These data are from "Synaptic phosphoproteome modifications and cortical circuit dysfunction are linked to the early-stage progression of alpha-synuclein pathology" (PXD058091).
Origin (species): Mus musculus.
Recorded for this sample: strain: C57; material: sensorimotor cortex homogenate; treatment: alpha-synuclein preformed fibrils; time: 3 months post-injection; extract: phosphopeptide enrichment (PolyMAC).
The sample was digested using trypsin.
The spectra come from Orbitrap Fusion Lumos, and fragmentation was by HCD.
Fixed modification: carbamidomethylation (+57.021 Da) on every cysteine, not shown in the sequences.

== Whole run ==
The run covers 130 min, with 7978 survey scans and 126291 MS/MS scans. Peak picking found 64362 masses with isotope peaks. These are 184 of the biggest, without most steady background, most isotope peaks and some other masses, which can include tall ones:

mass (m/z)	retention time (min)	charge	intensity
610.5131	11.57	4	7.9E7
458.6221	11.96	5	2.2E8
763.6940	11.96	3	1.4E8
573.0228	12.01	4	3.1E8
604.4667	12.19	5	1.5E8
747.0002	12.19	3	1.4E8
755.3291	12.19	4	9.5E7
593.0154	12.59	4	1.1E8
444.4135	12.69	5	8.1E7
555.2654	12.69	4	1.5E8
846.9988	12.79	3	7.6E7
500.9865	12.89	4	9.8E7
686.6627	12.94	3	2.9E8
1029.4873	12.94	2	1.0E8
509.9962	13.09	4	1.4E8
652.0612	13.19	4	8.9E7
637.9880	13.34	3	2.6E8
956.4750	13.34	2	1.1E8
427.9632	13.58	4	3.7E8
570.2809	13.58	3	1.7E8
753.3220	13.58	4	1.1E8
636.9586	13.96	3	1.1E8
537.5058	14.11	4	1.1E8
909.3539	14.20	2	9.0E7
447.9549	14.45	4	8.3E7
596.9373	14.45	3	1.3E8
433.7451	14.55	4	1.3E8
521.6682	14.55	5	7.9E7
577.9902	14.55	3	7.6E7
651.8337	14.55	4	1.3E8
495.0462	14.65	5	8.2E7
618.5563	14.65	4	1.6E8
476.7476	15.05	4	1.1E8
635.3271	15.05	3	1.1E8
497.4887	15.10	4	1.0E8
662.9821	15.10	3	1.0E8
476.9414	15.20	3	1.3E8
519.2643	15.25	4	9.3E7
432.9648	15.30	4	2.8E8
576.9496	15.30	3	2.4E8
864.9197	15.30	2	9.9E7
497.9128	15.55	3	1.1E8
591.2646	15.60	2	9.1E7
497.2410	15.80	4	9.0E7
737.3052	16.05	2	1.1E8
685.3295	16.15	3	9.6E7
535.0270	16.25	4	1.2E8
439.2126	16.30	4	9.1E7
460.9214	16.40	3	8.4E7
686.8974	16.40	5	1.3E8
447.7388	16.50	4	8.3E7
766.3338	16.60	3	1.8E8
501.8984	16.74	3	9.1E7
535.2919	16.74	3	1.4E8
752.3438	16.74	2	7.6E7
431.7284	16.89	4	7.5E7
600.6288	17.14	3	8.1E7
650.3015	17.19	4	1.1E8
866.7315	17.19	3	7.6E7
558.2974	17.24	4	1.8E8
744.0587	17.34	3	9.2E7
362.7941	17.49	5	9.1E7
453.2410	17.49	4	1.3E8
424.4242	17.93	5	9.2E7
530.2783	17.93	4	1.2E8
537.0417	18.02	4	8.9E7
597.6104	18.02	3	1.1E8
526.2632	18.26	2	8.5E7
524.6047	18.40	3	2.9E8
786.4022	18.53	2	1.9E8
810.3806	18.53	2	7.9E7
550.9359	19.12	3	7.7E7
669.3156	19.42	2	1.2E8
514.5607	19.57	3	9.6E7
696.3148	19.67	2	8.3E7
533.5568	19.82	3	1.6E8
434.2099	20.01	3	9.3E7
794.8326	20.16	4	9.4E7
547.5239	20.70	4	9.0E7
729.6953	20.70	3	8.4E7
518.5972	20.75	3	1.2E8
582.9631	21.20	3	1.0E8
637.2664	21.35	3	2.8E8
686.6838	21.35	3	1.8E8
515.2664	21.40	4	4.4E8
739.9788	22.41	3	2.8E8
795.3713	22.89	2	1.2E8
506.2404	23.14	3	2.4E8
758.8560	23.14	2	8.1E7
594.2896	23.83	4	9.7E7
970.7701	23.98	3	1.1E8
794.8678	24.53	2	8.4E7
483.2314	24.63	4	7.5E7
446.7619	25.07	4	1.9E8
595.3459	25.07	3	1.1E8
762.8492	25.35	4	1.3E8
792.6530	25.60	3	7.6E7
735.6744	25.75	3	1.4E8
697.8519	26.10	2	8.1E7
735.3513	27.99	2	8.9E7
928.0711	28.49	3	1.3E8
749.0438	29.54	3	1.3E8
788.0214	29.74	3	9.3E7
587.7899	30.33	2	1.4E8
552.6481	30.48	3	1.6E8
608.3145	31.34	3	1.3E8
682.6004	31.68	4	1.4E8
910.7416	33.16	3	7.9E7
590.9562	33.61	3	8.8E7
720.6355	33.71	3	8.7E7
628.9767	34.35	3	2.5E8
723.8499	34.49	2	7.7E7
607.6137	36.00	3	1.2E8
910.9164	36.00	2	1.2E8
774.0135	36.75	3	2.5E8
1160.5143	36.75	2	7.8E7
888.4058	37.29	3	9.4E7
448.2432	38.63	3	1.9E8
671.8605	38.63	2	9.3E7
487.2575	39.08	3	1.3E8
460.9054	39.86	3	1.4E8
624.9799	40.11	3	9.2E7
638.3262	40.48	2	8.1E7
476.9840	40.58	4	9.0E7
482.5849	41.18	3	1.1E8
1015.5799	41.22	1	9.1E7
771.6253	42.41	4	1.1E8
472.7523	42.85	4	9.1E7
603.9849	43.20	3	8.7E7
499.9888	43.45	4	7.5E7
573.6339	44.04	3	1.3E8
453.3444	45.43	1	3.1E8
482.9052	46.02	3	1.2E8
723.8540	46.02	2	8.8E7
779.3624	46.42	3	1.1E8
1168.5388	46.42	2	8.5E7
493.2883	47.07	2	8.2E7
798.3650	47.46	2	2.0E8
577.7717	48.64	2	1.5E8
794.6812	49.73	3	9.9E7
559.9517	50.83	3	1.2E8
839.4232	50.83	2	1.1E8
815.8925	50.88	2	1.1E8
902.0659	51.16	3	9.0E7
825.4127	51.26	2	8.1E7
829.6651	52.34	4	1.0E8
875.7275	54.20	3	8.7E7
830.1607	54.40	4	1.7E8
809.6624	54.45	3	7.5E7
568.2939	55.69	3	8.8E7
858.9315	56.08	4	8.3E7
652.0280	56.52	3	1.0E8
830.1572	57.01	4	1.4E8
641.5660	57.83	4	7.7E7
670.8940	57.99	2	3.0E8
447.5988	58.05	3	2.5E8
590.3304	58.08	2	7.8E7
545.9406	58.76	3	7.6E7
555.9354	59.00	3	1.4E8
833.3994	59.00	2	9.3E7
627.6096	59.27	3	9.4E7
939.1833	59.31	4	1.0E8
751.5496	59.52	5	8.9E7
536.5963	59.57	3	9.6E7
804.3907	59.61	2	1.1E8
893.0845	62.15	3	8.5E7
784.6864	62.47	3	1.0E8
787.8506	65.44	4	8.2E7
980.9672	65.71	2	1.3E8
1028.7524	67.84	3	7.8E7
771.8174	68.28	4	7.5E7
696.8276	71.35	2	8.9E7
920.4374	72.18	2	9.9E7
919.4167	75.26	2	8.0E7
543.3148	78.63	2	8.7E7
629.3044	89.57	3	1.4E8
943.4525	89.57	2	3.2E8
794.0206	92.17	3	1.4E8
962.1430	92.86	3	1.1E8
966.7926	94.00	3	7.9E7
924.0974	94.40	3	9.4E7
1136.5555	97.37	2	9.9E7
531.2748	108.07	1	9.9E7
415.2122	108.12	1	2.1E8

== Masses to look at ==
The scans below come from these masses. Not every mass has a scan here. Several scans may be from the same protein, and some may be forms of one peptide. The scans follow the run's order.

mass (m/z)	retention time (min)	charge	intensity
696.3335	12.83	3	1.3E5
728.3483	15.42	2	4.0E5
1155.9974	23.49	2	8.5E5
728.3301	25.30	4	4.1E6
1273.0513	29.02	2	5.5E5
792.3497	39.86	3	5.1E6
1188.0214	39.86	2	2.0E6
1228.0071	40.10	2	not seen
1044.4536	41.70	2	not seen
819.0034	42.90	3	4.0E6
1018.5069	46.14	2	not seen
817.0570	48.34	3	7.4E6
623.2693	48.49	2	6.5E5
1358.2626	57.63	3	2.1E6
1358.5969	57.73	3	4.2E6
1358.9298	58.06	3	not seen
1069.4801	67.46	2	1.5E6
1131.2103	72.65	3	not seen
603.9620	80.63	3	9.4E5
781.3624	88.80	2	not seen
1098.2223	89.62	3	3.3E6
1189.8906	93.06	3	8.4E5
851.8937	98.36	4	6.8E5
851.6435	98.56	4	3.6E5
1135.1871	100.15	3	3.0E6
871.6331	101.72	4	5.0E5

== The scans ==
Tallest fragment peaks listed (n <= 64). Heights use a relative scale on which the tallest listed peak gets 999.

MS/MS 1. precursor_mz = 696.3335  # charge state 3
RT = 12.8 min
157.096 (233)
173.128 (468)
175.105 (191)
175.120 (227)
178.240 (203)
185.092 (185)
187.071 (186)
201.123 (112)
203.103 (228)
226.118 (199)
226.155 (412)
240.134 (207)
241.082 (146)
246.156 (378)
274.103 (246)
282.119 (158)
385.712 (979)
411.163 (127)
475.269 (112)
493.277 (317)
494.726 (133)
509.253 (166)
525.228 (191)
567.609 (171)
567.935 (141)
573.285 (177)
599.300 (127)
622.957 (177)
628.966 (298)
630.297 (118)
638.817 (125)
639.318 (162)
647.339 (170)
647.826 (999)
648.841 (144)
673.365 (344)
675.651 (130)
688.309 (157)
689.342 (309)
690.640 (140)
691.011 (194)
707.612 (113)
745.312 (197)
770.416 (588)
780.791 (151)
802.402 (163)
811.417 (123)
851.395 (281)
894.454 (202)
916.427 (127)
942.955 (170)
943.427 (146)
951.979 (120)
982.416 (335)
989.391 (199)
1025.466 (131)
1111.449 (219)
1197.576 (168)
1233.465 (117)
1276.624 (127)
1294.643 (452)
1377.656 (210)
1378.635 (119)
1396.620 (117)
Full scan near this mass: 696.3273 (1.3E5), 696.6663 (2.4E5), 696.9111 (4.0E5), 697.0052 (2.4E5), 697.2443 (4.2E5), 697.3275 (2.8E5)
Match: TTPSPKT[+79.9663]PPGSGEPPKSGER [favoured]; alternatively TTPS[+79.9663]PKTPPGSGEPPKSGER [outside chance]
Ions assigned (best match): 175.120: y1 | 673.365: y6 | 770.416: y7 | 385.712: y7^2 | 1197.576: y12 | 599.300: y12^2 | 1294.643: y13 | 647.826: y13^2 | 942.955: y18^2 | 628.966: y18^3 | 203.103: b2 | 1276.624: y13-18 | 638.817: y13-18^2 | 639.318: y13-17^2 | 689.342: y14-98^2 | 185.092: b2-18 | 1396.620: b14-18 | 175.105: a2 | 274.103: internal SGE | 688.309: internal PSPKT[+79.9663]P

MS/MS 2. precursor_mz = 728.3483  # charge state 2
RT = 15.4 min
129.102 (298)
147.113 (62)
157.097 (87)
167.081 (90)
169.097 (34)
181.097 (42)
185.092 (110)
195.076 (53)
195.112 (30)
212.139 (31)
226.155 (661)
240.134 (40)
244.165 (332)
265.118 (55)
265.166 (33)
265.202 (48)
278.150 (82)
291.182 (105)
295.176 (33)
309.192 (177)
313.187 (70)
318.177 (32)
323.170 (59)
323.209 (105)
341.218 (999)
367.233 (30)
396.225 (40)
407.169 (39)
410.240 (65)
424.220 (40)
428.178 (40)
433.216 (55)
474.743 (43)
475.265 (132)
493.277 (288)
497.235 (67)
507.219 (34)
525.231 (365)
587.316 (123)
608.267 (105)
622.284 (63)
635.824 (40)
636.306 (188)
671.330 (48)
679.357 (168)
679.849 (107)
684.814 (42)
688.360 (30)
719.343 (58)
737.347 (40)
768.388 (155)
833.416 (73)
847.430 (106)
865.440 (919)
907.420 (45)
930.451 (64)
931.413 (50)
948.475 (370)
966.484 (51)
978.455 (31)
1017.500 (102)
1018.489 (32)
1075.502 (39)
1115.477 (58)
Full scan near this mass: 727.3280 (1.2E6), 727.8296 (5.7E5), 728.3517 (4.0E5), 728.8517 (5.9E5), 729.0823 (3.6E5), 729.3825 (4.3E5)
Match: PSPKT[+79.9663]PPGSGEPPK [secure]
Ions assigned: 147.113: y1 | 244.165: y2 | 341.218: y3 | 671.330: y7 | 768.388: y8 | 865.440: y9 | 636.306: y12^2 | 185.092: b2 | 410.240: b4 | 1115.477: b11 | 129.102: y1-18 | 226.155: y2-18 | 323.209: y3-18 | 847.430: y9-18 | 424.220: y9-18^2 | 948.475: y10-98 | 474.743: y10-98^2 | 587.316: y12-98^2 | 167.081: b2-18 | 493.277: b5-98 | 1017.500: b11-98 | 157.097: a2 | 679.357: precursor-98^2 | 719.343: precursor-18^2 | 195.112: internal PP | 295.176: internal SPK-18 | 313.187: internal SPK | 407.169: internal PKT[+79.9663] | 428.178: internal PGSGE | 525.231: internal PPGSGE

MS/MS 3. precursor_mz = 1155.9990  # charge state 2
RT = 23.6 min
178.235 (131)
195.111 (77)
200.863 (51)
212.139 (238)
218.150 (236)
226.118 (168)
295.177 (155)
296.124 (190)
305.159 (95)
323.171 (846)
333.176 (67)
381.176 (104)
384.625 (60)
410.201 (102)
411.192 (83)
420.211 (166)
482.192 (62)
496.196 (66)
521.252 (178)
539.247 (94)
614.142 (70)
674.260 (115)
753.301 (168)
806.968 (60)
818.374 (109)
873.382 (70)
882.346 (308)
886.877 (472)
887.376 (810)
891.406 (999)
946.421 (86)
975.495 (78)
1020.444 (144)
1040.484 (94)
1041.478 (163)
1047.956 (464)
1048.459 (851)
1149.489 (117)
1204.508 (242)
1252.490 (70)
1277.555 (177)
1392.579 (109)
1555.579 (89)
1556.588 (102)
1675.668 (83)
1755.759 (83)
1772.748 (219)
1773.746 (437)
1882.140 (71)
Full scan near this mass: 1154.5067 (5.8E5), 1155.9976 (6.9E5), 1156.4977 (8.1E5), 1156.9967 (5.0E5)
Match: ESPPQPPADDGAEEPGSETSDAK [secure]
Ions assigned: 218.150: y2 | 333.176: y3 | 420.211: y4 | 521.252: y5 | 891.406: y9 | 1020.444: y10 | 1149.489: y11 | 1277.555: y13 | 1392.579: y14 | 1772.748: y18 | 886.877: y18^2 | 1047.956: y21^2 | 411.192: b4 | 539.247: b5 | 873.382: y9-18 | 296.124: b3-18 | 323.171: internal PPQ | 381.176: internal PPAD | 410.201: internal SPPQ | 887.376: y18^2 M+1 | 1048.459: y21^2 M+1 | 1773.746: y18 M+1

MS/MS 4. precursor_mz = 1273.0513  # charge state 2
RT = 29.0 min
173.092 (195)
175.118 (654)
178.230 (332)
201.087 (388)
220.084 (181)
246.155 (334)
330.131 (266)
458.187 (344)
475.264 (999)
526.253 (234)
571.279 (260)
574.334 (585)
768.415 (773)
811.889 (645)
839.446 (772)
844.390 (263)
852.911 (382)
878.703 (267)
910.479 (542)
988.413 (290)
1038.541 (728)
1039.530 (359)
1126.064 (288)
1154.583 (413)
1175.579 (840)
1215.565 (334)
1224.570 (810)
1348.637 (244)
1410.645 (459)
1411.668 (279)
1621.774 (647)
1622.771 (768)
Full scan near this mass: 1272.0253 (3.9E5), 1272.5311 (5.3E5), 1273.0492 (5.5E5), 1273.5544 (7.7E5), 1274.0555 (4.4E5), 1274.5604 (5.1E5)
Match: AEEAGIGDT[+79.9663]PNQEDQAAGHVTQAR [secure]
Ions assigned: 175.118: y1 | 246.155: y2 | 475.264: y4 | 574.334: y5 | 768.415: y7 | 839.446: y8 | 910.479: y9 | 1038.541: y10 | 1410.645: y13 | 1621.774: y15 | 201.087: b2 | 330.131: b3 | 458.187: b5 | 571.279: b6 | 852.911: y16-98^2 | 173.092: a2 | 1622.771: y15 M+1

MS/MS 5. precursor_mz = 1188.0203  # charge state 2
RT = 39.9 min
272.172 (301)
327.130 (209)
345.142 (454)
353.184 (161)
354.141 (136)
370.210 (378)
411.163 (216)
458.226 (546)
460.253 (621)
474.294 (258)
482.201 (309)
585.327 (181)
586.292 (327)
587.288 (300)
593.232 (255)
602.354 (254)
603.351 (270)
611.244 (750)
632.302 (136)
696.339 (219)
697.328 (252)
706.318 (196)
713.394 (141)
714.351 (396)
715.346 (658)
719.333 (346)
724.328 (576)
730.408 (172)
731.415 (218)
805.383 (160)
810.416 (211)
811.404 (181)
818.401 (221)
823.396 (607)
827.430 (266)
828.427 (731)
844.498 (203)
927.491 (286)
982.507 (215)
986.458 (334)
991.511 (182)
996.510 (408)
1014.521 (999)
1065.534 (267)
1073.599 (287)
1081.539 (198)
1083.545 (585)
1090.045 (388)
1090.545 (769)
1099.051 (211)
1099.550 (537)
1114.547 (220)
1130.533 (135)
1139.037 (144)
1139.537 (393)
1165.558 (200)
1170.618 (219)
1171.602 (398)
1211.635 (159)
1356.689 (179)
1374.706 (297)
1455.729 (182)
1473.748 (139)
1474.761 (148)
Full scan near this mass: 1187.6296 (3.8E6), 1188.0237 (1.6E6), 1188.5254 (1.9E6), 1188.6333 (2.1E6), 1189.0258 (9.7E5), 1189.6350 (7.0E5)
Match: TDHGAEIVY[+79.9663]KS[+79.9663]PVVSGDTSPR [secure]
Ions assigned: 272.172: y2 | 460.253: y4 | 632.302: y6 | 719.333: y7 | 818.401: y8 | 1014.521: y10 | 354.141: b3 | 411.163: b4 | 482.201: b5 | 611.244: b6 | 724.328: b7 | 823.396: b8 | 996.510: y10-18 | 1083.545: y11-98 | 1211.635: y12-98 | 593.232: b6-18 | 706.318: b7-18 | 805.383: b8-18 | 1139.037: precursor-98^2

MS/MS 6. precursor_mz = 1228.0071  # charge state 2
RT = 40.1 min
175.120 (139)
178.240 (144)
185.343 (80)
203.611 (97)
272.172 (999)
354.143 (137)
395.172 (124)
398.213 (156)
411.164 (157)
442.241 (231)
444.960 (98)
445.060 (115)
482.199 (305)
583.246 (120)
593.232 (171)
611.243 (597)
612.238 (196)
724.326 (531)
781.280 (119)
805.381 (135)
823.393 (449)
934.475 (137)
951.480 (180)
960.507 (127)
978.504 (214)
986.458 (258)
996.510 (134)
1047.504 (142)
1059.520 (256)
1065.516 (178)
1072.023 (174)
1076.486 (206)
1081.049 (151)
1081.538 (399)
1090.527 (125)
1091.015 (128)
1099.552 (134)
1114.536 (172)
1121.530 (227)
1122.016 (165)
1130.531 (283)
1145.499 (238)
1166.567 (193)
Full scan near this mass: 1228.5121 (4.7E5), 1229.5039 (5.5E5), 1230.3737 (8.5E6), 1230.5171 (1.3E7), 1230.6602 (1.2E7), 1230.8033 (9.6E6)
Against scan 5, the neutral mass is about 79.97 Da heavier. Shared peaks include scan 5's b3, b4, b5, b6, b7, b8 and y2.
Match: TDHGAEIVYKS[+79.9663]PVVS[+79.9663]GDTS[+79.9663]PR [probable]
Ions assigned: 175.120: y1 | 272.172: y2 | 354.143: b3 | 411.164: b4 | 482.199: b5 | 611.243: b6 | 724.326: b7 | 823.393: b8 | 986.458: b9 | 442.241: y4-98 | 781.280: y7-98 | 1076.486: y10-98 | 593.232: b6-18 | 805.381: b8-18 | 583.246: a6

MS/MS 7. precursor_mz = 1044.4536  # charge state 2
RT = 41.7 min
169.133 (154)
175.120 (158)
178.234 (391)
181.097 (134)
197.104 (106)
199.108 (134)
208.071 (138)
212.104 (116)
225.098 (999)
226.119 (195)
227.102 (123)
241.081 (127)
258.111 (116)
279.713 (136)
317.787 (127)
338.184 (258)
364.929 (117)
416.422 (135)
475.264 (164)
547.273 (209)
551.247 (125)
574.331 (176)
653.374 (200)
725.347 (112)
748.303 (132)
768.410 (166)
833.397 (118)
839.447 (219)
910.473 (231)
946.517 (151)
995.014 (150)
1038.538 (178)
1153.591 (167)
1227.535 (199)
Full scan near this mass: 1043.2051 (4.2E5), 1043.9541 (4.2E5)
Compared with scan 4, this peptide measures about 457.20 Da lighter. The peaks in common include scan 4's y1, y4, y5, y7, y8, y9 and y10.
Match: IGDT[+79.9663]PNQEDQAAGHVTQAR [probable]
Ions assigned: 175.120: y1 | 475.264: y4 | 574.331: y5 | 768.410: y7 | 839.447: y8 | 910.473: y9 | 1038.538: y10 | 1153.591: y11 | 338.184: internal HVT

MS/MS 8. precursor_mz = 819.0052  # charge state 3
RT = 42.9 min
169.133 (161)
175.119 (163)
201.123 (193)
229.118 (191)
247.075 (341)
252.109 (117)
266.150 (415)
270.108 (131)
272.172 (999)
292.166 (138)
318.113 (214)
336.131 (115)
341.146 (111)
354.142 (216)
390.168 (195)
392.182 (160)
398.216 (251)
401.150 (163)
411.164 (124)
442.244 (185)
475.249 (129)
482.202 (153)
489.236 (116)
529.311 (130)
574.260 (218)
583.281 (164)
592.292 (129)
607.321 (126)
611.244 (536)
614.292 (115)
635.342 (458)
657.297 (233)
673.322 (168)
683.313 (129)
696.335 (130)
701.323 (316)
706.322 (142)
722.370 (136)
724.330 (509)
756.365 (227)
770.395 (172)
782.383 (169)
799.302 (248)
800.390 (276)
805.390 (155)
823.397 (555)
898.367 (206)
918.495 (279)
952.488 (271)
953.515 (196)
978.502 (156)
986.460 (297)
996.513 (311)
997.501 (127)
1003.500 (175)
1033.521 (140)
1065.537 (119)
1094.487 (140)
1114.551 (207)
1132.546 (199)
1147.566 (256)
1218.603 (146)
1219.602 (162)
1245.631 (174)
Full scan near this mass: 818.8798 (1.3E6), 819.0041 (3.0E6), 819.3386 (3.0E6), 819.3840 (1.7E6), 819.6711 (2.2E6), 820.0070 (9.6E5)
Match: TDHGAEIVY[+79.9663]KS[+79.9663]PVVSGDTS[+79.9663]PR [uncertain]
Ions assigned: 175.119: y1 | 272.172: y2 | 799.302: y7 | 898.367: y8 | 1094.487: y10 | 354.142: b3 | 411.164: b4 | 482.202: b5 | 611.244: b6 | 724.330: b7 | 823.397: b8 | 442.244: y4-98 | 614.292: y6-98 | 701.323: y7-98 | 800.390: y8-98 | 996.513: y10-98 | 336.131: b3-18 | 706.322: b7-18 | 805.390: b8-18 | 696.335: a7

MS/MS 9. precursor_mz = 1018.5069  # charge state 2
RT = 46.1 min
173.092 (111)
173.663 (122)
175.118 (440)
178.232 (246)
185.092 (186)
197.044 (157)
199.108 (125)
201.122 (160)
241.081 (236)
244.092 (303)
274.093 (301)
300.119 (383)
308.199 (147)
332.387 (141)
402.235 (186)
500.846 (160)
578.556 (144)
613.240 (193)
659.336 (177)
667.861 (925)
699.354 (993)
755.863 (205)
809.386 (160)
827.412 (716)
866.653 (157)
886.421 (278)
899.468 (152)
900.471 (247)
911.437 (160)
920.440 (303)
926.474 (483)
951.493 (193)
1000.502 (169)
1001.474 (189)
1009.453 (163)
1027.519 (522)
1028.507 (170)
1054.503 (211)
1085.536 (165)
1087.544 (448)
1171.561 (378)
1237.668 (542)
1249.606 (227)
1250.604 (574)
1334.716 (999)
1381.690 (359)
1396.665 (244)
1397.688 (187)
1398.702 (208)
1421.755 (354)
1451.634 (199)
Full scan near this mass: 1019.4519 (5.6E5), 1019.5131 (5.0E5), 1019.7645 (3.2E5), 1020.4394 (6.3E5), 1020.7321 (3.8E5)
Match: DSLPSDSPPITVQPQANNR [probable]
Ions assigned: 175.118: y1 | 699.354: y6 | 827.412: y7 | 926.474: y8 | 1027.519: y9 | 1237.668: y11 | 1334.716: y12 | 667.861: y12^2 | 1421.755: y13 | 300.119: internal PSD | 308.199: internal PPI

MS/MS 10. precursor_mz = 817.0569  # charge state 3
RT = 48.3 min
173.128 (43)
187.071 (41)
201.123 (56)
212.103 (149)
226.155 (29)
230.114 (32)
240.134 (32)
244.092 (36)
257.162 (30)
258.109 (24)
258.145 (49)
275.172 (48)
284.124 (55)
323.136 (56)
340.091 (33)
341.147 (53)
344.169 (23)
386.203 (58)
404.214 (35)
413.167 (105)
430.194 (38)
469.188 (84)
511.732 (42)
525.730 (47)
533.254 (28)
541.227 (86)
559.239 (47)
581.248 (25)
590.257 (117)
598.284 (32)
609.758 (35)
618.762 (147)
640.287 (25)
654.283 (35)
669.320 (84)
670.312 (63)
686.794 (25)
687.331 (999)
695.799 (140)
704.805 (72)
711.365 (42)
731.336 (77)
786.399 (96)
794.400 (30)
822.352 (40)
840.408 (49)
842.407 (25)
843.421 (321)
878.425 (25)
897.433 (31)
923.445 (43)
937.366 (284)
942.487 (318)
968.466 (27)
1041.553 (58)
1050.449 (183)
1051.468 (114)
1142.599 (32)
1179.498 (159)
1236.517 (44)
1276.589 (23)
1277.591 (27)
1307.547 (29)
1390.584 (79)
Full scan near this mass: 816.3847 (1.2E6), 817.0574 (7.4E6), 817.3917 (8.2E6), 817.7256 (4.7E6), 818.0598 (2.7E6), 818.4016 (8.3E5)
Match: AST[+79.9663]PKEQDLEGATVVGVPGEEQK [favoured]; alternatively AS[+79.9663]TPKEQDLEGATVVGVPGEEQK [outside chance]
Ions assigned (best match): 275.172: y2 | 404.214: y3 | 533.254: y4 | 687.331: y6 | 344.169: y6^2 | 786.399: y7 | 843.421: y8 | 942.487: y9 | 1041.553: y10 | 1142.599: y11 | 340.091: b3 | 937.366: b8 | 469.188: b8^2 | 1050.449: b9 | 525.730: b9^2 | 1179.498: b10 | 590.257: b10^2 | 1236.517: b11 | 618.762: b11^2 | 1307.547: b12 | 654.283: b12^2 | 704.805: b13^2 | 257.162: y2-18 | 258.145: y2-17 | 386.203: y3-18 | 669.320: y6-18 | 670.312: y6-17 | 581.248: b10-18^2 | 609.758: b11-18^2 | 1390.584: b13-18 | 695.799: b13-18^2 | 173.128: internal TV-28 | 187.071: internal EG | 201.123: internal TV | 212.103: internal GAT-18 | 226.155: internal PK | 230.114: internal GAT | 244.092: internal QD | 258.109: internal EQ | 284.124: internal PGE | 413.167: internal PGEE | 541.227: internal PGEEQ | 598.284: internal PKEQD | 711.365: internal PKEQDL

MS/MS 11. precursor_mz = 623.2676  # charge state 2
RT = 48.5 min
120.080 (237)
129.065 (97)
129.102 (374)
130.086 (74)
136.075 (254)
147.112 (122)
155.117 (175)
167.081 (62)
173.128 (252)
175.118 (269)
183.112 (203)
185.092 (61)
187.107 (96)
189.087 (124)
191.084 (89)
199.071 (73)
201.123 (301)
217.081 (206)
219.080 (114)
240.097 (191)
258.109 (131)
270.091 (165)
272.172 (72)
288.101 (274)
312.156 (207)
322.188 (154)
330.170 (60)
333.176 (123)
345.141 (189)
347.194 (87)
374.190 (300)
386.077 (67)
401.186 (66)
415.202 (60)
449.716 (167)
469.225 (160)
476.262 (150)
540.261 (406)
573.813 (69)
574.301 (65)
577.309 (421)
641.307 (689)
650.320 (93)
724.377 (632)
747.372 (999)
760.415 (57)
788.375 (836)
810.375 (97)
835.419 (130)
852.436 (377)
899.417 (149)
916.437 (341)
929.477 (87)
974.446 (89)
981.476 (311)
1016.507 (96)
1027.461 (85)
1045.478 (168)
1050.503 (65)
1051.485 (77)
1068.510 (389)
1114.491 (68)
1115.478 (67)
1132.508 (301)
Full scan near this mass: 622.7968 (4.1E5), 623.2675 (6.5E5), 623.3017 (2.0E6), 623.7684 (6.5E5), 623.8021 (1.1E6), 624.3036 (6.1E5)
Match: MSS[+79.9663]IPSMVGEK [secure]
Ions assigned: 147.112: y1 | 333.176: y3 | 650.320: y6 | 747.372: y7 | 374.190: y7^2 | 1027.461: y9 | 1114.491: y10 | 219.080: b2 | 386.077: b3 | 129.102: y1-18 | 130.086: y1-17 | 929.477: y9-98 | 1016.507: y10-98 | 288.101: b3-98 | 401.186: b4-98 | 191.084: a2 | 415.202: internal PSMV

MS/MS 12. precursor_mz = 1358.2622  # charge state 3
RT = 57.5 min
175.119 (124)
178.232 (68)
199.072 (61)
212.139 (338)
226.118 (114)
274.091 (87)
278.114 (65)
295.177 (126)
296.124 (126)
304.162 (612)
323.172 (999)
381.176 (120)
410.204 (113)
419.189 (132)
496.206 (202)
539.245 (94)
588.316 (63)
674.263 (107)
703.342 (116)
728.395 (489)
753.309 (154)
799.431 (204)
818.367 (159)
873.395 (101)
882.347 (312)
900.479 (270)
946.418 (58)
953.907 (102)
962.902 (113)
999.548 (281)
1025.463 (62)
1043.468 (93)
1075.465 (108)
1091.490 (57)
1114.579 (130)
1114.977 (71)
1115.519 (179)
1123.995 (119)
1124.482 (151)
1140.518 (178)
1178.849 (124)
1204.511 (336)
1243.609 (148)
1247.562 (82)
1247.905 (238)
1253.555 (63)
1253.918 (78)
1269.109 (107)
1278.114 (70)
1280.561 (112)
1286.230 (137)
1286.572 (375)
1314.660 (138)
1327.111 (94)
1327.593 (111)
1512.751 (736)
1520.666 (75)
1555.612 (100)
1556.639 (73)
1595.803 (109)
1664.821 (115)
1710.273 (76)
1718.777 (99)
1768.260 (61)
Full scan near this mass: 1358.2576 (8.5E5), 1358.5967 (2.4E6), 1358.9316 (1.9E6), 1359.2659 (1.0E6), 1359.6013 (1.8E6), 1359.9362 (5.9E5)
Match: ESPPQPPADDGAEEPGSETSDAKST[+79.9663]PTAEDVTAPLVDER [uncertain]; alternatively ESPPQPPADDGAEEPGSETSDAKS[+79.9663]TPTAEDVTAPLVDER [outside chance]; alternatively ESPPQPPADDGAEEPGSETS[+79.9663]DAKSTPTAEDVTAPLVDER [outside chance]
Ions assigned (best match): 175.119: y1 | 304.162: y2 | 419.189: y3 | 728.395: y6 | 799.431: y7 | 900.479: y8 | 999.548: y9 | 1114.579: y10 | 1243.609: y11 | 1314.660: y12 | 1512.751: y14 | 1091.490: y20^2 | 1327.111: y25^2 | 1286.230: y37^3 | 539.245: b5 | 1595.803: y15-98 | 1278.114: y25-98^2 | 1718.777: y34-98^2 | 199.072: b2-18 | 296.124: b3-18 | 1556.639: b16-18 | 1280.561: b26-98^2 | 323.172: internal PPQ | 381.176: internal PPAD | 410.204: internal SPPQ | 496.206: internal PPADD | 588.316: internal PPQPPA | 1286.572: y37^3 M+1

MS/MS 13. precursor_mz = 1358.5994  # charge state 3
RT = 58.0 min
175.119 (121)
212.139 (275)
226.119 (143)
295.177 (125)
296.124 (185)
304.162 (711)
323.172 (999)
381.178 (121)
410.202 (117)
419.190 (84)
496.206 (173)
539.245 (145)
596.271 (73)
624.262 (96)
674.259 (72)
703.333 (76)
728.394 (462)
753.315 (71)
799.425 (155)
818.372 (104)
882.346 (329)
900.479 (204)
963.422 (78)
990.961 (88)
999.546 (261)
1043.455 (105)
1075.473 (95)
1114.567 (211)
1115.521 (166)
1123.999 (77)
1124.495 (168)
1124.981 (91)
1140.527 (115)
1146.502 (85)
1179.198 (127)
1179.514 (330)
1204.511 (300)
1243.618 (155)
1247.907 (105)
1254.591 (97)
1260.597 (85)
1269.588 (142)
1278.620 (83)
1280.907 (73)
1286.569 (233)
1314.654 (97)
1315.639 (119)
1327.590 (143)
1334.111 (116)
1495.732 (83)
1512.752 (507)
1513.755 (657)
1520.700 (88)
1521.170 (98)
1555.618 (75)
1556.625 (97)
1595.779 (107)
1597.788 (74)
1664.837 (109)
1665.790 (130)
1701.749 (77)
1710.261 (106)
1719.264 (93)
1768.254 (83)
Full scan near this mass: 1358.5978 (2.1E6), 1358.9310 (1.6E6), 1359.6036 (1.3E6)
Match: ESPPQPPADDGAEEPGSETSDAKST[+79.9663]PTAEDVTAPLVDER via the M+1 peak [uncertain]; alternatively ESPPQPPADDGAEEPGSETSDAKS[+79.9663]TPTAEDVTAPLVDER via the M+1 peak [outside chance]; alternatively ESPPQPPADDGAEEPGSETS[+79.9663]DAKSTPTAEDVTAPLVDER via the M+1 peak [outside chance]; alternatively ESPPQPPADDGAEEPGS[+79.9663]ETSDAKSTPTAEDVTAPLVDER via the M+1 peak [outside chance]
Ions assigned (best match): 175.119: y1 | 304.162: y2 | 419.190: y3 | 728.394: y6 | 799.425: y7 | 900.479: y8 | 999.546: y9 | 1114.567: y10 | 1243.618: y11 | 1314.654: y12 | 1512.752: y14 | 539.245: b5 | 1495.732: y14-17 | 1595.779: y15-98 | 296.124: b3-18 | 323.172: internal PPQ | 381.178: internal PPAD | 410.202: internal SPPQ | 496.206: internal PPADD | 1513.755: y14 M+1

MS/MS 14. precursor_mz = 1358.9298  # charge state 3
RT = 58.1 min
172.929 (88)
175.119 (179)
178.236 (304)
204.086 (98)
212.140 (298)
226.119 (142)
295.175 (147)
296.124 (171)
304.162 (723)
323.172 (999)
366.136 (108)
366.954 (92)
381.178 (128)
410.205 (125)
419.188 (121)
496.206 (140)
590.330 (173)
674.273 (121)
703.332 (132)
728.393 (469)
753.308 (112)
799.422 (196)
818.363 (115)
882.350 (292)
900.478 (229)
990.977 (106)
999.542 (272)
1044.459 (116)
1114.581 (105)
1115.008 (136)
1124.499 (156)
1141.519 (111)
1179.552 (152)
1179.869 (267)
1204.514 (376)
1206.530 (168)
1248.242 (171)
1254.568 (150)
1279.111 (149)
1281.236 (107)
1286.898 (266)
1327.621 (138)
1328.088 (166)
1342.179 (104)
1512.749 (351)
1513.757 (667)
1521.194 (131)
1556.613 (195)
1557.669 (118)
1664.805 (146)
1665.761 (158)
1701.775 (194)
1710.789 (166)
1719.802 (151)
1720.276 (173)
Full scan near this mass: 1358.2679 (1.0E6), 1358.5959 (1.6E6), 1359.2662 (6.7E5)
Match: ES[+79.9663]PPQPPADDGAEEPGSETSDAKSTPTAEDVTAPLVDER via the M+2 peak [uncertain]; alternatively ESPPQPPADDGAEEPGSETSDAKST[+79.9663]PTAEDVTAPLVDER via the M+2 peak [outside chance]; alternatively ESPPQPPADDGAEEPGSETSDAKS[+79.9663]TPTAEDVTAPLVDER via the M+2 peak [outside chance]; alternatively ESPPQPPADDGAEEPGSETS[+79.9663]DAKSTPTAEDVTAPLVDER via the M+2 peak [outside chance]
Ions assigned (best match): 175.119: y1 | 304.162: y2 | 419.188: y3 | 728.393: y6 | 799.422: y7 | 900.478: y8 | 999.542: y9 | 1114.581: y10 | 1512.749: y14 | 296.124: b3-98 | 323.172: internal PPQ | 381.178: internal PPAD | 496.206: internal PPADD | 1513.757: y14 M+1

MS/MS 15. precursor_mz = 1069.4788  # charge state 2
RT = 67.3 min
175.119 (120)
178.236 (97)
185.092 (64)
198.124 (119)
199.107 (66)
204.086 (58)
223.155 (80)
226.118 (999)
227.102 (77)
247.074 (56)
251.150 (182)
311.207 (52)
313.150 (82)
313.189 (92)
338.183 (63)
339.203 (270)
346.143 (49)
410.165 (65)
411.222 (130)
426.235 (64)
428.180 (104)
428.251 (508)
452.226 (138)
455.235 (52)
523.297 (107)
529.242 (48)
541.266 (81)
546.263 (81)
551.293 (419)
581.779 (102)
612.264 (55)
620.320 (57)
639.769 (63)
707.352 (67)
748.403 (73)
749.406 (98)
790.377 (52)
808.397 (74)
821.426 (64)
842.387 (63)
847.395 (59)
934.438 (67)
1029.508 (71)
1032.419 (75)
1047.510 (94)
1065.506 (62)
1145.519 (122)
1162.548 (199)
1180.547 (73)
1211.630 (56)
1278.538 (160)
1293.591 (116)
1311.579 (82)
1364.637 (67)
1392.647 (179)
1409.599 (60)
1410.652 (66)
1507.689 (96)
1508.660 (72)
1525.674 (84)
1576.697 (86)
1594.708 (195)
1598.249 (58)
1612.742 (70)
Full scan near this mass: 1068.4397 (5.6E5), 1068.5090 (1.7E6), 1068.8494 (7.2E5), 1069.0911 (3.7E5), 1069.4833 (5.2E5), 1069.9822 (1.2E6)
Match: HLSNVSS[+79.9663]TGSIDMVDSPQLA [outside chance]; alternatively HLSNVS[+79.9663]STGSIDMVDSPQLA [outside chance]; alternatively HLSNVSST[+79.9663]GSIDMVDSPQLA [outside chance]; alternatively HLSNVSSTGS[+79.9663]IDMVDSPQLA [outside chance]
Ions assigned (best match): 428.251: y4 | 251.150: b2 | 338.183: b3 | 452.226: b4 | 551.293: b5 | 1278.538: b12 | 639.769: b12^2 | 1508.660: b14 | 313.189: y3-18 | 411.222: y4-17 | 620.320: b6-18 | 707.352: b7-98 | 808.397: b8-98 | 1032.419: b10-18 | 1180.547: b12-98 | 1612.742: b16-98 | 223.155: a2 | 523.297: a5 | 313.150: internal SPQ | 339.203: internal PQL | 346.143: internal DMV | 426.235: internal SPQL | 428.180: internal DSPQ

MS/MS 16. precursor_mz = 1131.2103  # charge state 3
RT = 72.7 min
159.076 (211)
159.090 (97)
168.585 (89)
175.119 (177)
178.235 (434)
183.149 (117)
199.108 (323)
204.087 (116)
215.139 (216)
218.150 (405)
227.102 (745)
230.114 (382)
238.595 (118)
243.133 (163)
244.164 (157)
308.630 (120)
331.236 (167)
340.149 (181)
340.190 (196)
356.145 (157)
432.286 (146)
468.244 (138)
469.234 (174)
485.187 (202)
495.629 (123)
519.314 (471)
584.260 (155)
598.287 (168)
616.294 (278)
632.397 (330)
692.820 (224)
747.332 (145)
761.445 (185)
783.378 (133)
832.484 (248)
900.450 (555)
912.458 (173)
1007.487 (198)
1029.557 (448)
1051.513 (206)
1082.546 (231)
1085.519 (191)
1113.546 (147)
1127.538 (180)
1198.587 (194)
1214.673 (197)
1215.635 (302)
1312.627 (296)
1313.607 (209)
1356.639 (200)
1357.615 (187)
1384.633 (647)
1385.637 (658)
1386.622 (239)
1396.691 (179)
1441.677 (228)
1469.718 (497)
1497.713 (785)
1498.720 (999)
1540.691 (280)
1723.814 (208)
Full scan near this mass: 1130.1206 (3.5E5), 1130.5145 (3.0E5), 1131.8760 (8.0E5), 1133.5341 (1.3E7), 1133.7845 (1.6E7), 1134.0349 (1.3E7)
Match: TGAAGDSLARPEEELPEIENGQGS[+79.9663]AAEISTIAK [probable]
Ions assigned: 218.150: y2 | 331.236: y3 | 432.286: y4 | 519.314: y5 | 632.397: y6 | 761.445: y7 | 832.484: y8 | 1127.538: y11 | 1312.627: y13 | 159.076: b2 | 230.114: b3 | 900.450: b10 | 1384.633: b14 | 692.820: b14^2 | 1497.713: b15 | 1723.814: b17 | 1029.557: y11-98 | 1356.639: a14 | 1469.718: a15 | 356.145: internal PEE | 485.187: internal PEEE | 1385.637: b14 M+1 | 1498.720: b15 M+1

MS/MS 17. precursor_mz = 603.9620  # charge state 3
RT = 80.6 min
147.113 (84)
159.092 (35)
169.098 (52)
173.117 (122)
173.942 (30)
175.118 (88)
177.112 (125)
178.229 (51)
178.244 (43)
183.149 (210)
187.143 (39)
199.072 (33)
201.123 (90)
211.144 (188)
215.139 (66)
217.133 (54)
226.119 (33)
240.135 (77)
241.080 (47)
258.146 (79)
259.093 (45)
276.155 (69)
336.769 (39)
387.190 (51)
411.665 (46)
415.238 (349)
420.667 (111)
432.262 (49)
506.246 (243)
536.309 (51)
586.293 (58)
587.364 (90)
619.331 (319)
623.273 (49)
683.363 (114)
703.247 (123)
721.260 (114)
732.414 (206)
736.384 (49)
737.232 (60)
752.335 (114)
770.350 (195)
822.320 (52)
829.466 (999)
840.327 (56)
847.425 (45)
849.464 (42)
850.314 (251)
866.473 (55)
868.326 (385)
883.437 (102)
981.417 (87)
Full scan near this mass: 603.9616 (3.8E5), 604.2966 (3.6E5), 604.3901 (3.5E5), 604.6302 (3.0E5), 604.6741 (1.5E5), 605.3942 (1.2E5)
Match: LSHS[+79.9663]DTFIPLLTEEK [favoured]; alternatively LS[+79.9663]HSDTFIPLLTEEK [outside chance]
Ions assigned (best match): 147.113: y1 | 276.155: y2 | 506.246: y4 | 619.331: y5 | 732.414: y6 | 829.466: y7 | 415.238: y7^2 | 201.123: b2 | 721.260: b6 | 868.326: b7 | 981.417: b8 | 258.146: y2-18 | 387.190: y3-18 | 536.309: y9-18^2 | 623.273: b6-98 | 703.247: b6-18 | 770.350: b7-98 | 850.314: b7-18 | 883.437: b8-98 | 840.327: a7 | 183.149: internal IP-28 | 187.143: internal LT-28 | 211.144: internal IP | 215.139: internal LT | 241.080: internal EE-18 | 259.093: internal EE | 683.363: internal PLLTEE

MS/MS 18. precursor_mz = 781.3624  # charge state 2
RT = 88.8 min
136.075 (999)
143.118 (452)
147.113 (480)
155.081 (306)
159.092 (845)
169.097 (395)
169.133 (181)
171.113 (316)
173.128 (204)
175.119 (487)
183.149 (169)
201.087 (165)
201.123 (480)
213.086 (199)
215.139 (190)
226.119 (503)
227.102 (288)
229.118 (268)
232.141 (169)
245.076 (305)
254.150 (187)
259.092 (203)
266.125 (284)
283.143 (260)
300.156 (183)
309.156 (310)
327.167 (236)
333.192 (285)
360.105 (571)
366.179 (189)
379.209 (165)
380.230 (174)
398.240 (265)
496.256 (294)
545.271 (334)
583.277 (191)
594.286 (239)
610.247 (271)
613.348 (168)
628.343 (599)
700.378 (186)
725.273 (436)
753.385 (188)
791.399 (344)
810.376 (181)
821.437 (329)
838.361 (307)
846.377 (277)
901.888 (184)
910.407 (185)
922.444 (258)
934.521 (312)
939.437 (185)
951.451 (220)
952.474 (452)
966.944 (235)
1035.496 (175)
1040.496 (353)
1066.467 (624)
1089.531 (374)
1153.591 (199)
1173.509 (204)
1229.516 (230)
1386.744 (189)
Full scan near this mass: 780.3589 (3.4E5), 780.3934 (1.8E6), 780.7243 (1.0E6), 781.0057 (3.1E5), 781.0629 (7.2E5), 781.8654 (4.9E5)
Match: DEDLHDILDYWK [secure]
Ions assigned: 147.113: y1 | 333.192: y2 | 496.256: y3 | 952.474: y7 | 1089.531: y8 | 545.271: y8^2 | 245.076: b2 | 360.105: b3 | 610.247: b5 | 725.273: b6 | 838.361: b7 | 951.451: b8 | 1066.467: b9 | 1229.516: b10 | 366.179: internal DLH | 136.075: immonium Y | 159.092: immonium W

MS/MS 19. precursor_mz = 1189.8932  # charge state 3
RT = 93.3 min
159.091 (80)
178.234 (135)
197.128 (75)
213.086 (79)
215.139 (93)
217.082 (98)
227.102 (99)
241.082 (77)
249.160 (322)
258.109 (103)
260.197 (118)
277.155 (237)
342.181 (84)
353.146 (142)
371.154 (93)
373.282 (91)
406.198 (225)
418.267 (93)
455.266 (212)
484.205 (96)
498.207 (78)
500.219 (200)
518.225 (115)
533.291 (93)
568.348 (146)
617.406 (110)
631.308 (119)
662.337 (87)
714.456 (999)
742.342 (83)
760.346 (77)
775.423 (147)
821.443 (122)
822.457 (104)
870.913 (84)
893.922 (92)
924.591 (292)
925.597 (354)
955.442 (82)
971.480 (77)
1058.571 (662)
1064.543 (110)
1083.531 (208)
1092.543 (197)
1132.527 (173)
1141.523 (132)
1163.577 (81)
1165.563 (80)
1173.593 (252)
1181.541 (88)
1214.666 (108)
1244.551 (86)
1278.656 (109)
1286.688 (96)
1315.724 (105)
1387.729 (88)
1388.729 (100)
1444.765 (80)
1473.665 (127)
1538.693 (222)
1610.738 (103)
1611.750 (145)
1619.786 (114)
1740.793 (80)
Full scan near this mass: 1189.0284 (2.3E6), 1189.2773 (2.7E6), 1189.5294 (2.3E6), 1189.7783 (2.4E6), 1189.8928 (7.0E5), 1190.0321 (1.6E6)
Match: YLELPPRPS[+79.9663]PESSESDWETLDPSVLEDASLK via the M+1 peak [uncertain]; alternatively YLELPPRPSPESS[+79.9663]ESDWETLDPSVLEDASLK via the M+1 peak [outside chance]; alternatively YLELPPRPSPES[+79.9663]SESDWETLDPSVLEDASLK via the M+1 peak [outside chance]; alternatively YLELPPRPSPESSES[+79.9663]DWETLDPSVLEDASLK via the M+1 peak [outside chance]
Ions assigned (best match): 260.197: y2 | 418.267: y4 | 533.291: y5 | 662.337: y6 | 775.423: y7 | 1058.571: y10 | 1173.593: y11 | 1286.688: y12 | 1387.729: y13 | 277.155: b2 | 406.198: b3 | 1610.738: b28^2 | 249.160: a2 | 159.091: immonium W | 1388.729: y13 M+1

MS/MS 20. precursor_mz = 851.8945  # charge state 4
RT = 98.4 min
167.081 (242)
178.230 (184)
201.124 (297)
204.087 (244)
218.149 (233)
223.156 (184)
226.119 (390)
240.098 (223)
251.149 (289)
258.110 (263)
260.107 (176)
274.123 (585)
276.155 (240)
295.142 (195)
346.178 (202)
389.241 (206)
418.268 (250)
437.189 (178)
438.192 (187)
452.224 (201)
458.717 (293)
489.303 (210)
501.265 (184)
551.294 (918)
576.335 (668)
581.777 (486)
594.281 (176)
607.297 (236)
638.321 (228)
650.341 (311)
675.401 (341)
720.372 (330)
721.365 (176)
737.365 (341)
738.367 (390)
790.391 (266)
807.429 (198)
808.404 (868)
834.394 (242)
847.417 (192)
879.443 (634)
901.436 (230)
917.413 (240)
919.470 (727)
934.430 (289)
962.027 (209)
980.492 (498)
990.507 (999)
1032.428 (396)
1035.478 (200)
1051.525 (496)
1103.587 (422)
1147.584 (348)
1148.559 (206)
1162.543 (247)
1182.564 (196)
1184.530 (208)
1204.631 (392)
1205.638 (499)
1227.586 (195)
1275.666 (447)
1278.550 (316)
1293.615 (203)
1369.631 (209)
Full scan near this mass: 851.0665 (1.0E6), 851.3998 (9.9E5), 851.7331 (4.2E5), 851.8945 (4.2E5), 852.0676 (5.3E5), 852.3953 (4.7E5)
Match: HLSNVSS[+79.9663]TGSIDMVDS[+79.9663]PQLATLADEVSASLAK via the M+1 peak [outside chance]; alternatively HLSNVSSTGS[+79.9663]IDMVDS[+79.9663]PQLATLADEVSASLAK via the M+1 peak [outside chance]; alternatively HLSNVSS[+79.9663]TGS[+79.9663]IDMVDSPQLATLADEVSASLAK via the M+1 peak [outside chance]; alternatively HLSNVSST[+79.9663]GSIDMVDS[+79.9663]PQLATLADEVSASLAK via the M+1 peak [outside chance]
Ions assigned (best match): 218.149: y2 | 418.268: y4 | 489.303: y5 | 576.335: y6 | 675.401: y7 | 919.470: y9 | 990.507: y10 | 1103.587: y11 | 1204.631: y12 | 1275.666: y13 | 807.429: y16^2 | 251.149: b2 | 452.224: b4 | 551.294: b5 | 276.155: b5^2 | 638.321: b6 | 1278.550: b12 | 201.124: y2-17 | 808.404: b8-98 | 1032.428: b10-18 | 223.156: a2 | 226.119: internal PQ | 1205.638: y12 M+1

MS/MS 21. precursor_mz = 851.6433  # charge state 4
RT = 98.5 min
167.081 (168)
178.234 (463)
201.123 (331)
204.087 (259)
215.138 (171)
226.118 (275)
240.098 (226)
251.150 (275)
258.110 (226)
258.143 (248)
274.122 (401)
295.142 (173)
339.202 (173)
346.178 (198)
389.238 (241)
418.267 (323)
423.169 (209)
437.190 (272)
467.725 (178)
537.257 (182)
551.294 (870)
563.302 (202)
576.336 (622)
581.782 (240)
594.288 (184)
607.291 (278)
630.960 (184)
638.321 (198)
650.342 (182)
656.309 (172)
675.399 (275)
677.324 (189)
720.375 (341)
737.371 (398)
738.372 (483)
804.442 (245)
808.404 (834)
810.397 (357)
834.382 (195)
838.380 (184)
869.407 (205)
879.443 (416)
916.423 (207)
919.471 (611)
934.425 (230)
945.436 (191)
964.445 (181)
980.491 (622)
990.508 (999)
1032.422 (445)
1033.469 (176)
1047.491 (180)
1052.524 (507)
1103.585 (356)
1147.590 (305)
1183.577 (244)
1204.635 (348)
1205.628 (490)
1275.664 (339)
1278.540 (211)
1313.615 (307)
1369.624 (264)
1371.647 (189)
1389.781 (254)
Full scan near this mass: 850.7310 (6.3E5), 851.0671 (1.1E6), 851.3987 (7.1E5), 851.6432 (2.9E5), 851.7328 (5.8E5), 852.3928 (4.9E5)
Match: HLSNVSS[+79.9663]TGSIDMVDS[+79.9663]PQLATLADEVSASLAK [uncertain]; alternatively HLSNVSSTGS[+79.9663]IDMVDS[+79.9663]PQLATLADEVSASLAK [outside chance]; alternatively HLSNVSST[+79.9663]GSIDMVDS[+79.9663]PQLATLADEVSASLAK [outside chance]; alternatively HLSNVS[+79.9663]STGSIDMVDS[+79.9663]PQLATLADEVSASLAK [outside chance]
Ions assigned (best match): 418.267: y4 | 576.336: y6 | 675.399: y7 | 804.442: y8 | 919.471: y9 | 990.508: y10 | 1103.585: y11 | 1204.635: y12 | 1275.664: y13 | 251.150: b2 | 551.294: b5 | 638.321: b6 | 1278.540: b12 | 201.123: y2-17 | 808.404: b8-98 | 1032.422: b10-18 | 656.309: b13-98^2 | 258.143: internal GSI | 339.202: internal PQL | 1205.628: y12 M+1
Looks chimeric with: LCYVALDFEQEMATAASSSSLEK/3 at m/z 850.73, with 274.122: b2 | 389.238: y3 | 563.302: y5 | 607.291: b5 | 720.375: b6 | 737.371: y7 | 879.443: y9 | 980.491: y10

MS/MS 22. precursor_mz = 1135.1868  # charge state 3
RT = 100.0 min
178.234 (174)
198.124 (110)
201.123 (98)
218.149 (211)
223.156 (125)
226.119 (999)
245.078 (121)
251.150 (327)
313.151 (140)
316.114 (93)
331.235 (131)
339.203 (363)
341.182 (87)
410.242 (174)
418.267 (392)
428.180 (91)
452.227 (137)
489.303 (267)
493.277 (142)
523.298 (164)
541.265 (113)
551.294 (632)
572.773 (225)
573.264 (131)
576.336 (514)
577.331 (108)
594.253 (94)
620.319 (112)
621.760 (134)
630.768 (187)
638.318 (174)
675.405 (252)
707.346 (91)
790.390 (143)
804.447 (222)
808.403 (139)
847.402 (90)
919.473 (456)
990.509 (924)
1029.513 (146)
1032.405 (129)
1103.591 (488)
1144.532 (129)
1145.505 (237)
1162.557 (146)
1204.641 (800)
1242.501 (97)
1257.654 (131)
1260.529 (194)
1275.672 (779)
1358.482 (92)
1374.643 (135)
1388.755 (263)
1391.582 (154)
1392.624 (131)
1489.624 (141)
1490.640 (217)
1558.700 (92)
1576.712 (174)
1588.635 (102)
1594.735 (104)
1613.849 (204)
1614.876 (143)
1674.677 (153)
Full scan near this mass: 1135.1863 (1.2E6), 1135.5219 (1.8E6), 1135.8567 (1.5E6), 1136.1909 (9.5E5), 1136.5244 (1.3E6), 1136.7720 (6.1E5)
Match: HLSNVSS[+79.9663]TGS[+79.9663]IDMVDSPQLATLADEVSASLAK [uncertain]; alternatively HLSNVSST[+79.9663]GS[+79.9663]IDMVDSPQLATLADEVSASLAK [outside chance]; alternatively HLSNVSS[+79.9663]T[+79.9663]GSIDMVDSPQLATLADEVSASLAK [outside chance]; alternatively HLSNVS[+79.9663]STGS[+79.9663]IDMVDSPQLATLADEVSASLAK [outside chance]
Ions assigned (best match): 218.149: y2 | 331.235: y3 | 418.267: y4 | 489.303: y5 | 576.336: y6 | 675.405: y7 | 804.447: y8 | 919.473: y9 | 990.509: y10 | 1103.591: y11 | 1204.641: y12 | 1275.672: y13 | 1388.755: y14 | 1613.849: y16 | 251.150: b2 | 452.227: b4 | 551.294: b5 | 638.318: b6 | 1358.482: b12 | 1588.635: b14 | 201.123: y2-17 | 1257.654: y13-18 | 620.319: b6-18 | 707.346: b7-98 | 808.403: b8-98 | 1032.405: b10-98 | 1145.505: b11-98 | 1260.529: b12-98 | 630.768: b12-98^2 | 1391.582: b13-98 | 1490.640: b14-98 | 223.156: a2 | 523.298: a5 | 198.124: internal PQ-28 | 226.119: internal PQ | 245.078: internal DE | 313.151: internal SPQ | 316.114: internal ADE | 339.203: internal PQL | 410.242: internal PQLA | 428.180: internal DSPQ

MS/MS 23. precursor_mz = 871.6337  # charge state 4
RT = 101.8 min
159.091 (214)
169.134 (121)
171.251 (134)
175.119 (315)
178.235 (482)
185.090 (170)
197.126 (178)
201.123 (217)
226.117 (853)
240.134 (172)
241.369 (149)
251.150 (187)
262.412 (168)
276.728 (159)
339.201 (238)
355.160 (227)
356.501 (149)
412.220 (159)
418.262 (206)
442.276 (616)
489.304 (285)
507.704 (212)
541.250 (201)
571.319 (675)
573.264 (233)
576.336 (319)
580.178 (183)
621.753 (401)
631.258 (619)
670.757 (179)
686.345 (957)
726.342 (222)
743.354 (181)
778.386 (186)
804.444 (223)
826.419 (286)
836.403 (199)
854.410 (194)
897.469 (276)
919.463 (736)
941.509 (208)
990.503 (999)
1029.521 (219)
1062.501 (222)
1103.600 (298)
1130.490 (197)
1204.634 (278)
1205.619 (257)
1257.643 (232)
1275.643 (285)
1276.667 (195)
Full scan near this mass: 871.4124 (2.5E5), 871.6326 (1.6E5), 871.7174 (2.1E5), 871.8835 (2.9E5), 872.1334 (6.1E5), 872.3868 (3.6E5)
Match: HLS[+79.9663]NVSSTGS[+79.9663]IDMVDS[+79.9663]PQLATLADEVSASLAK [outside chance]; alternatively HLS[+79.9663]NVSS[+79.9663]TGSIDMVDS[+79.9663]PQLATLADEVSASLAK [outside chance]; alternatively HLS[+79.9663]NVS[+79.9663]STGSIDMVDS[+79.9663]PQLATLADEVSASLAK [outside chance]; alternatively HLS[+79.9663]NVSST[+79.9663]GSIDMVDS[+79.9663]PQLATLADEVSASLAK [outside chance]
Ions assigned (best match): 418.262: y4 | 489.304: y5 | 576.336: y6 | 804.444: y8 | 919.463: y9 | 990.503: y10 | 1103.600: y11 | 1204.634: y12 | 251.150: b2 | 631.258: b5 | 201.123: y2-17 | 1257.643: y13-18 | 573.264: b11-98^2 | 670.757: b12-18^2 | 339.201: internal PQL

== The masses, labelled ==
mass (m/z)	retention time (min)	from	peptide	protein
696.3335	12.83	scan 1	TTPSPKT[+79.9663]PPGSGEPPKSGER (site uncertain)	Mapt
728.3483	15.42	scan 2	PSPKT[+79.9663]PPGSGEPPK	Mapt
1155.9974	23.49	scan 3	ESPPQPPADDGAEEPGSETSDAK	Mapt
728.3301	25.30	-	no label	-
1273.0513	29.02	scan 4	AEEAGIGDT[+79.9663]PNQEDQAAGHVTQAR	a variant or close relative of Mapt
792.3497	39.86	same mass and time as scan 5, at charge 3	TDHGAEIVY[+79.9663]KS[+79.9663]PVVSGDTSPR	Mapt
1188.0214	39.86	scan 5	TDHGAEIVY[+79.9663]KS[+79.9663]PVVSGDTSPR	Mapt
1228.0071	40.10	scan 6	TDHGAEIVYKS[+79.9663]PVVS[+79.9663]GDTS[+79.9663]PR	Mapt
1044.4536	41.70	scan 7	IGDT[+79.9663]PNQEDQAAGHVTQAR	a variant or close relative of Mapt
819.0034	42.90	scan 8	TDHGAEIVY[+79.9663]KS[+79.9663]PVVSGDTS[+79.9663]PR (only a guess)	Mapt, if the peptide is right
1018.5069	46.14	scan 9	DSLPSDSPPITVQPQANNR	Avl9
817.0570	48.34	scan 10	AST[+79.9663]PKEQDLEGATVVGVPGEEQK (site uncertain)	Mapt
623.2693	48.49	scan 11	MSS[+79.9663]IPSMVGEK	Elfn2
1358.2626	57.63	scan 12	ESPPQPPADDGAEEPGSETSDAKST[+79.9663]PTAEDVTAPLVDER (site uncertain)	Mapt
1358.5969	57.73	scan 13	ESPPQPPADDGAEEPGSETSDAKST[+79.9663]PTAEDVTAPLVDER via the M+1 peak (only a guess)	Mapt, if the peptide is right
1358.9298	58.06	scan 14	ES[+79.9663]PPQPPADDGAEEPGSETSDAKSTPTAEDVTAPLVDER via the M+2 peak (only a guess)	Mapt, if the peptide is right
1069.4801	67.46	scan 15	HLSNVSS[+79.9663]TGSIDMVDSPQLA (site uncertain)	Mapt
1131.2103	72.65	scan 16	TGAAGDSLARPEEELPEIENGQGS[+79.9663]AAEISTIAK	Elfn2
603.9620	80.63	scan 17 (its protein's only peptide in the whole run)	LSHS[+79.9663]DTFIPLLTEEK (site uncertain)	Kcnf1 (rests on one peptide)
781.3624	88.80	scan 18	DEDLHDILDYWK	Elfn2 (or a close relative)
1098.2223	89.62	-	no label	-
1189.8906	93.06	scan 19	YLELPPRPS[+79.9663]PESSESDWETLDPSVLEDASLK via the M+1 peak (site uncertain)	Avl9
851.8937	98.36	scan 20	HLSNVSS[+79.9663]TGSIDMVDS[+79.9663]PQLATLADEVSASLAK via the M+1 peak (only a guess)	Mapt, if the peptide is right
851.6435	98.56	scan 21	HLSNVSS[+79.9663]TGSIDMVDS[+79.9663]PQLATLADEVSASLAK (only a guess)	Mapt, if the peptide is right
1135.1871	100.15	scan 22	HLSNVSS[+79.9663]TGS[+79.9663]IDMVDSPQLATLADEVSASLAK (site uncertain)	Mapt
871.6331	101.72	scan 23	HLS[+79.9663]NVSSTGS[+79.9663]IDMVDS[+79.9663]PQLATLADEVSASLAK (only a guess)	Mapt, if the peptide is right

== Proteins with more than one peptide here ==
- Scans 1, 2, 3, 4, 5, 6, 7, 10, 12, 15 and 22: 10 peptides of Microtubule-associated protein tau (Mapt, P10637) or of its close relatives. Scans 8, 13, 14, 20, 21 and 23 may belong here too.
- Scans 9 and 19: 2 peptides of Late secretory pathway protein AVL9 homolog (Avl9, Q80U56). These scans cover residues 316-346 and 362-380 of its 649 residues.
- Scans 11, 16 and 18: 3 peptides of Protein phosphatase 1 regulatory subunit 29 (Elfn2, Q68FM6). These scans cover residues 470-480, 507-539 and 804-815 of its 823 residues. 1 of the peptides could also come from a close relative.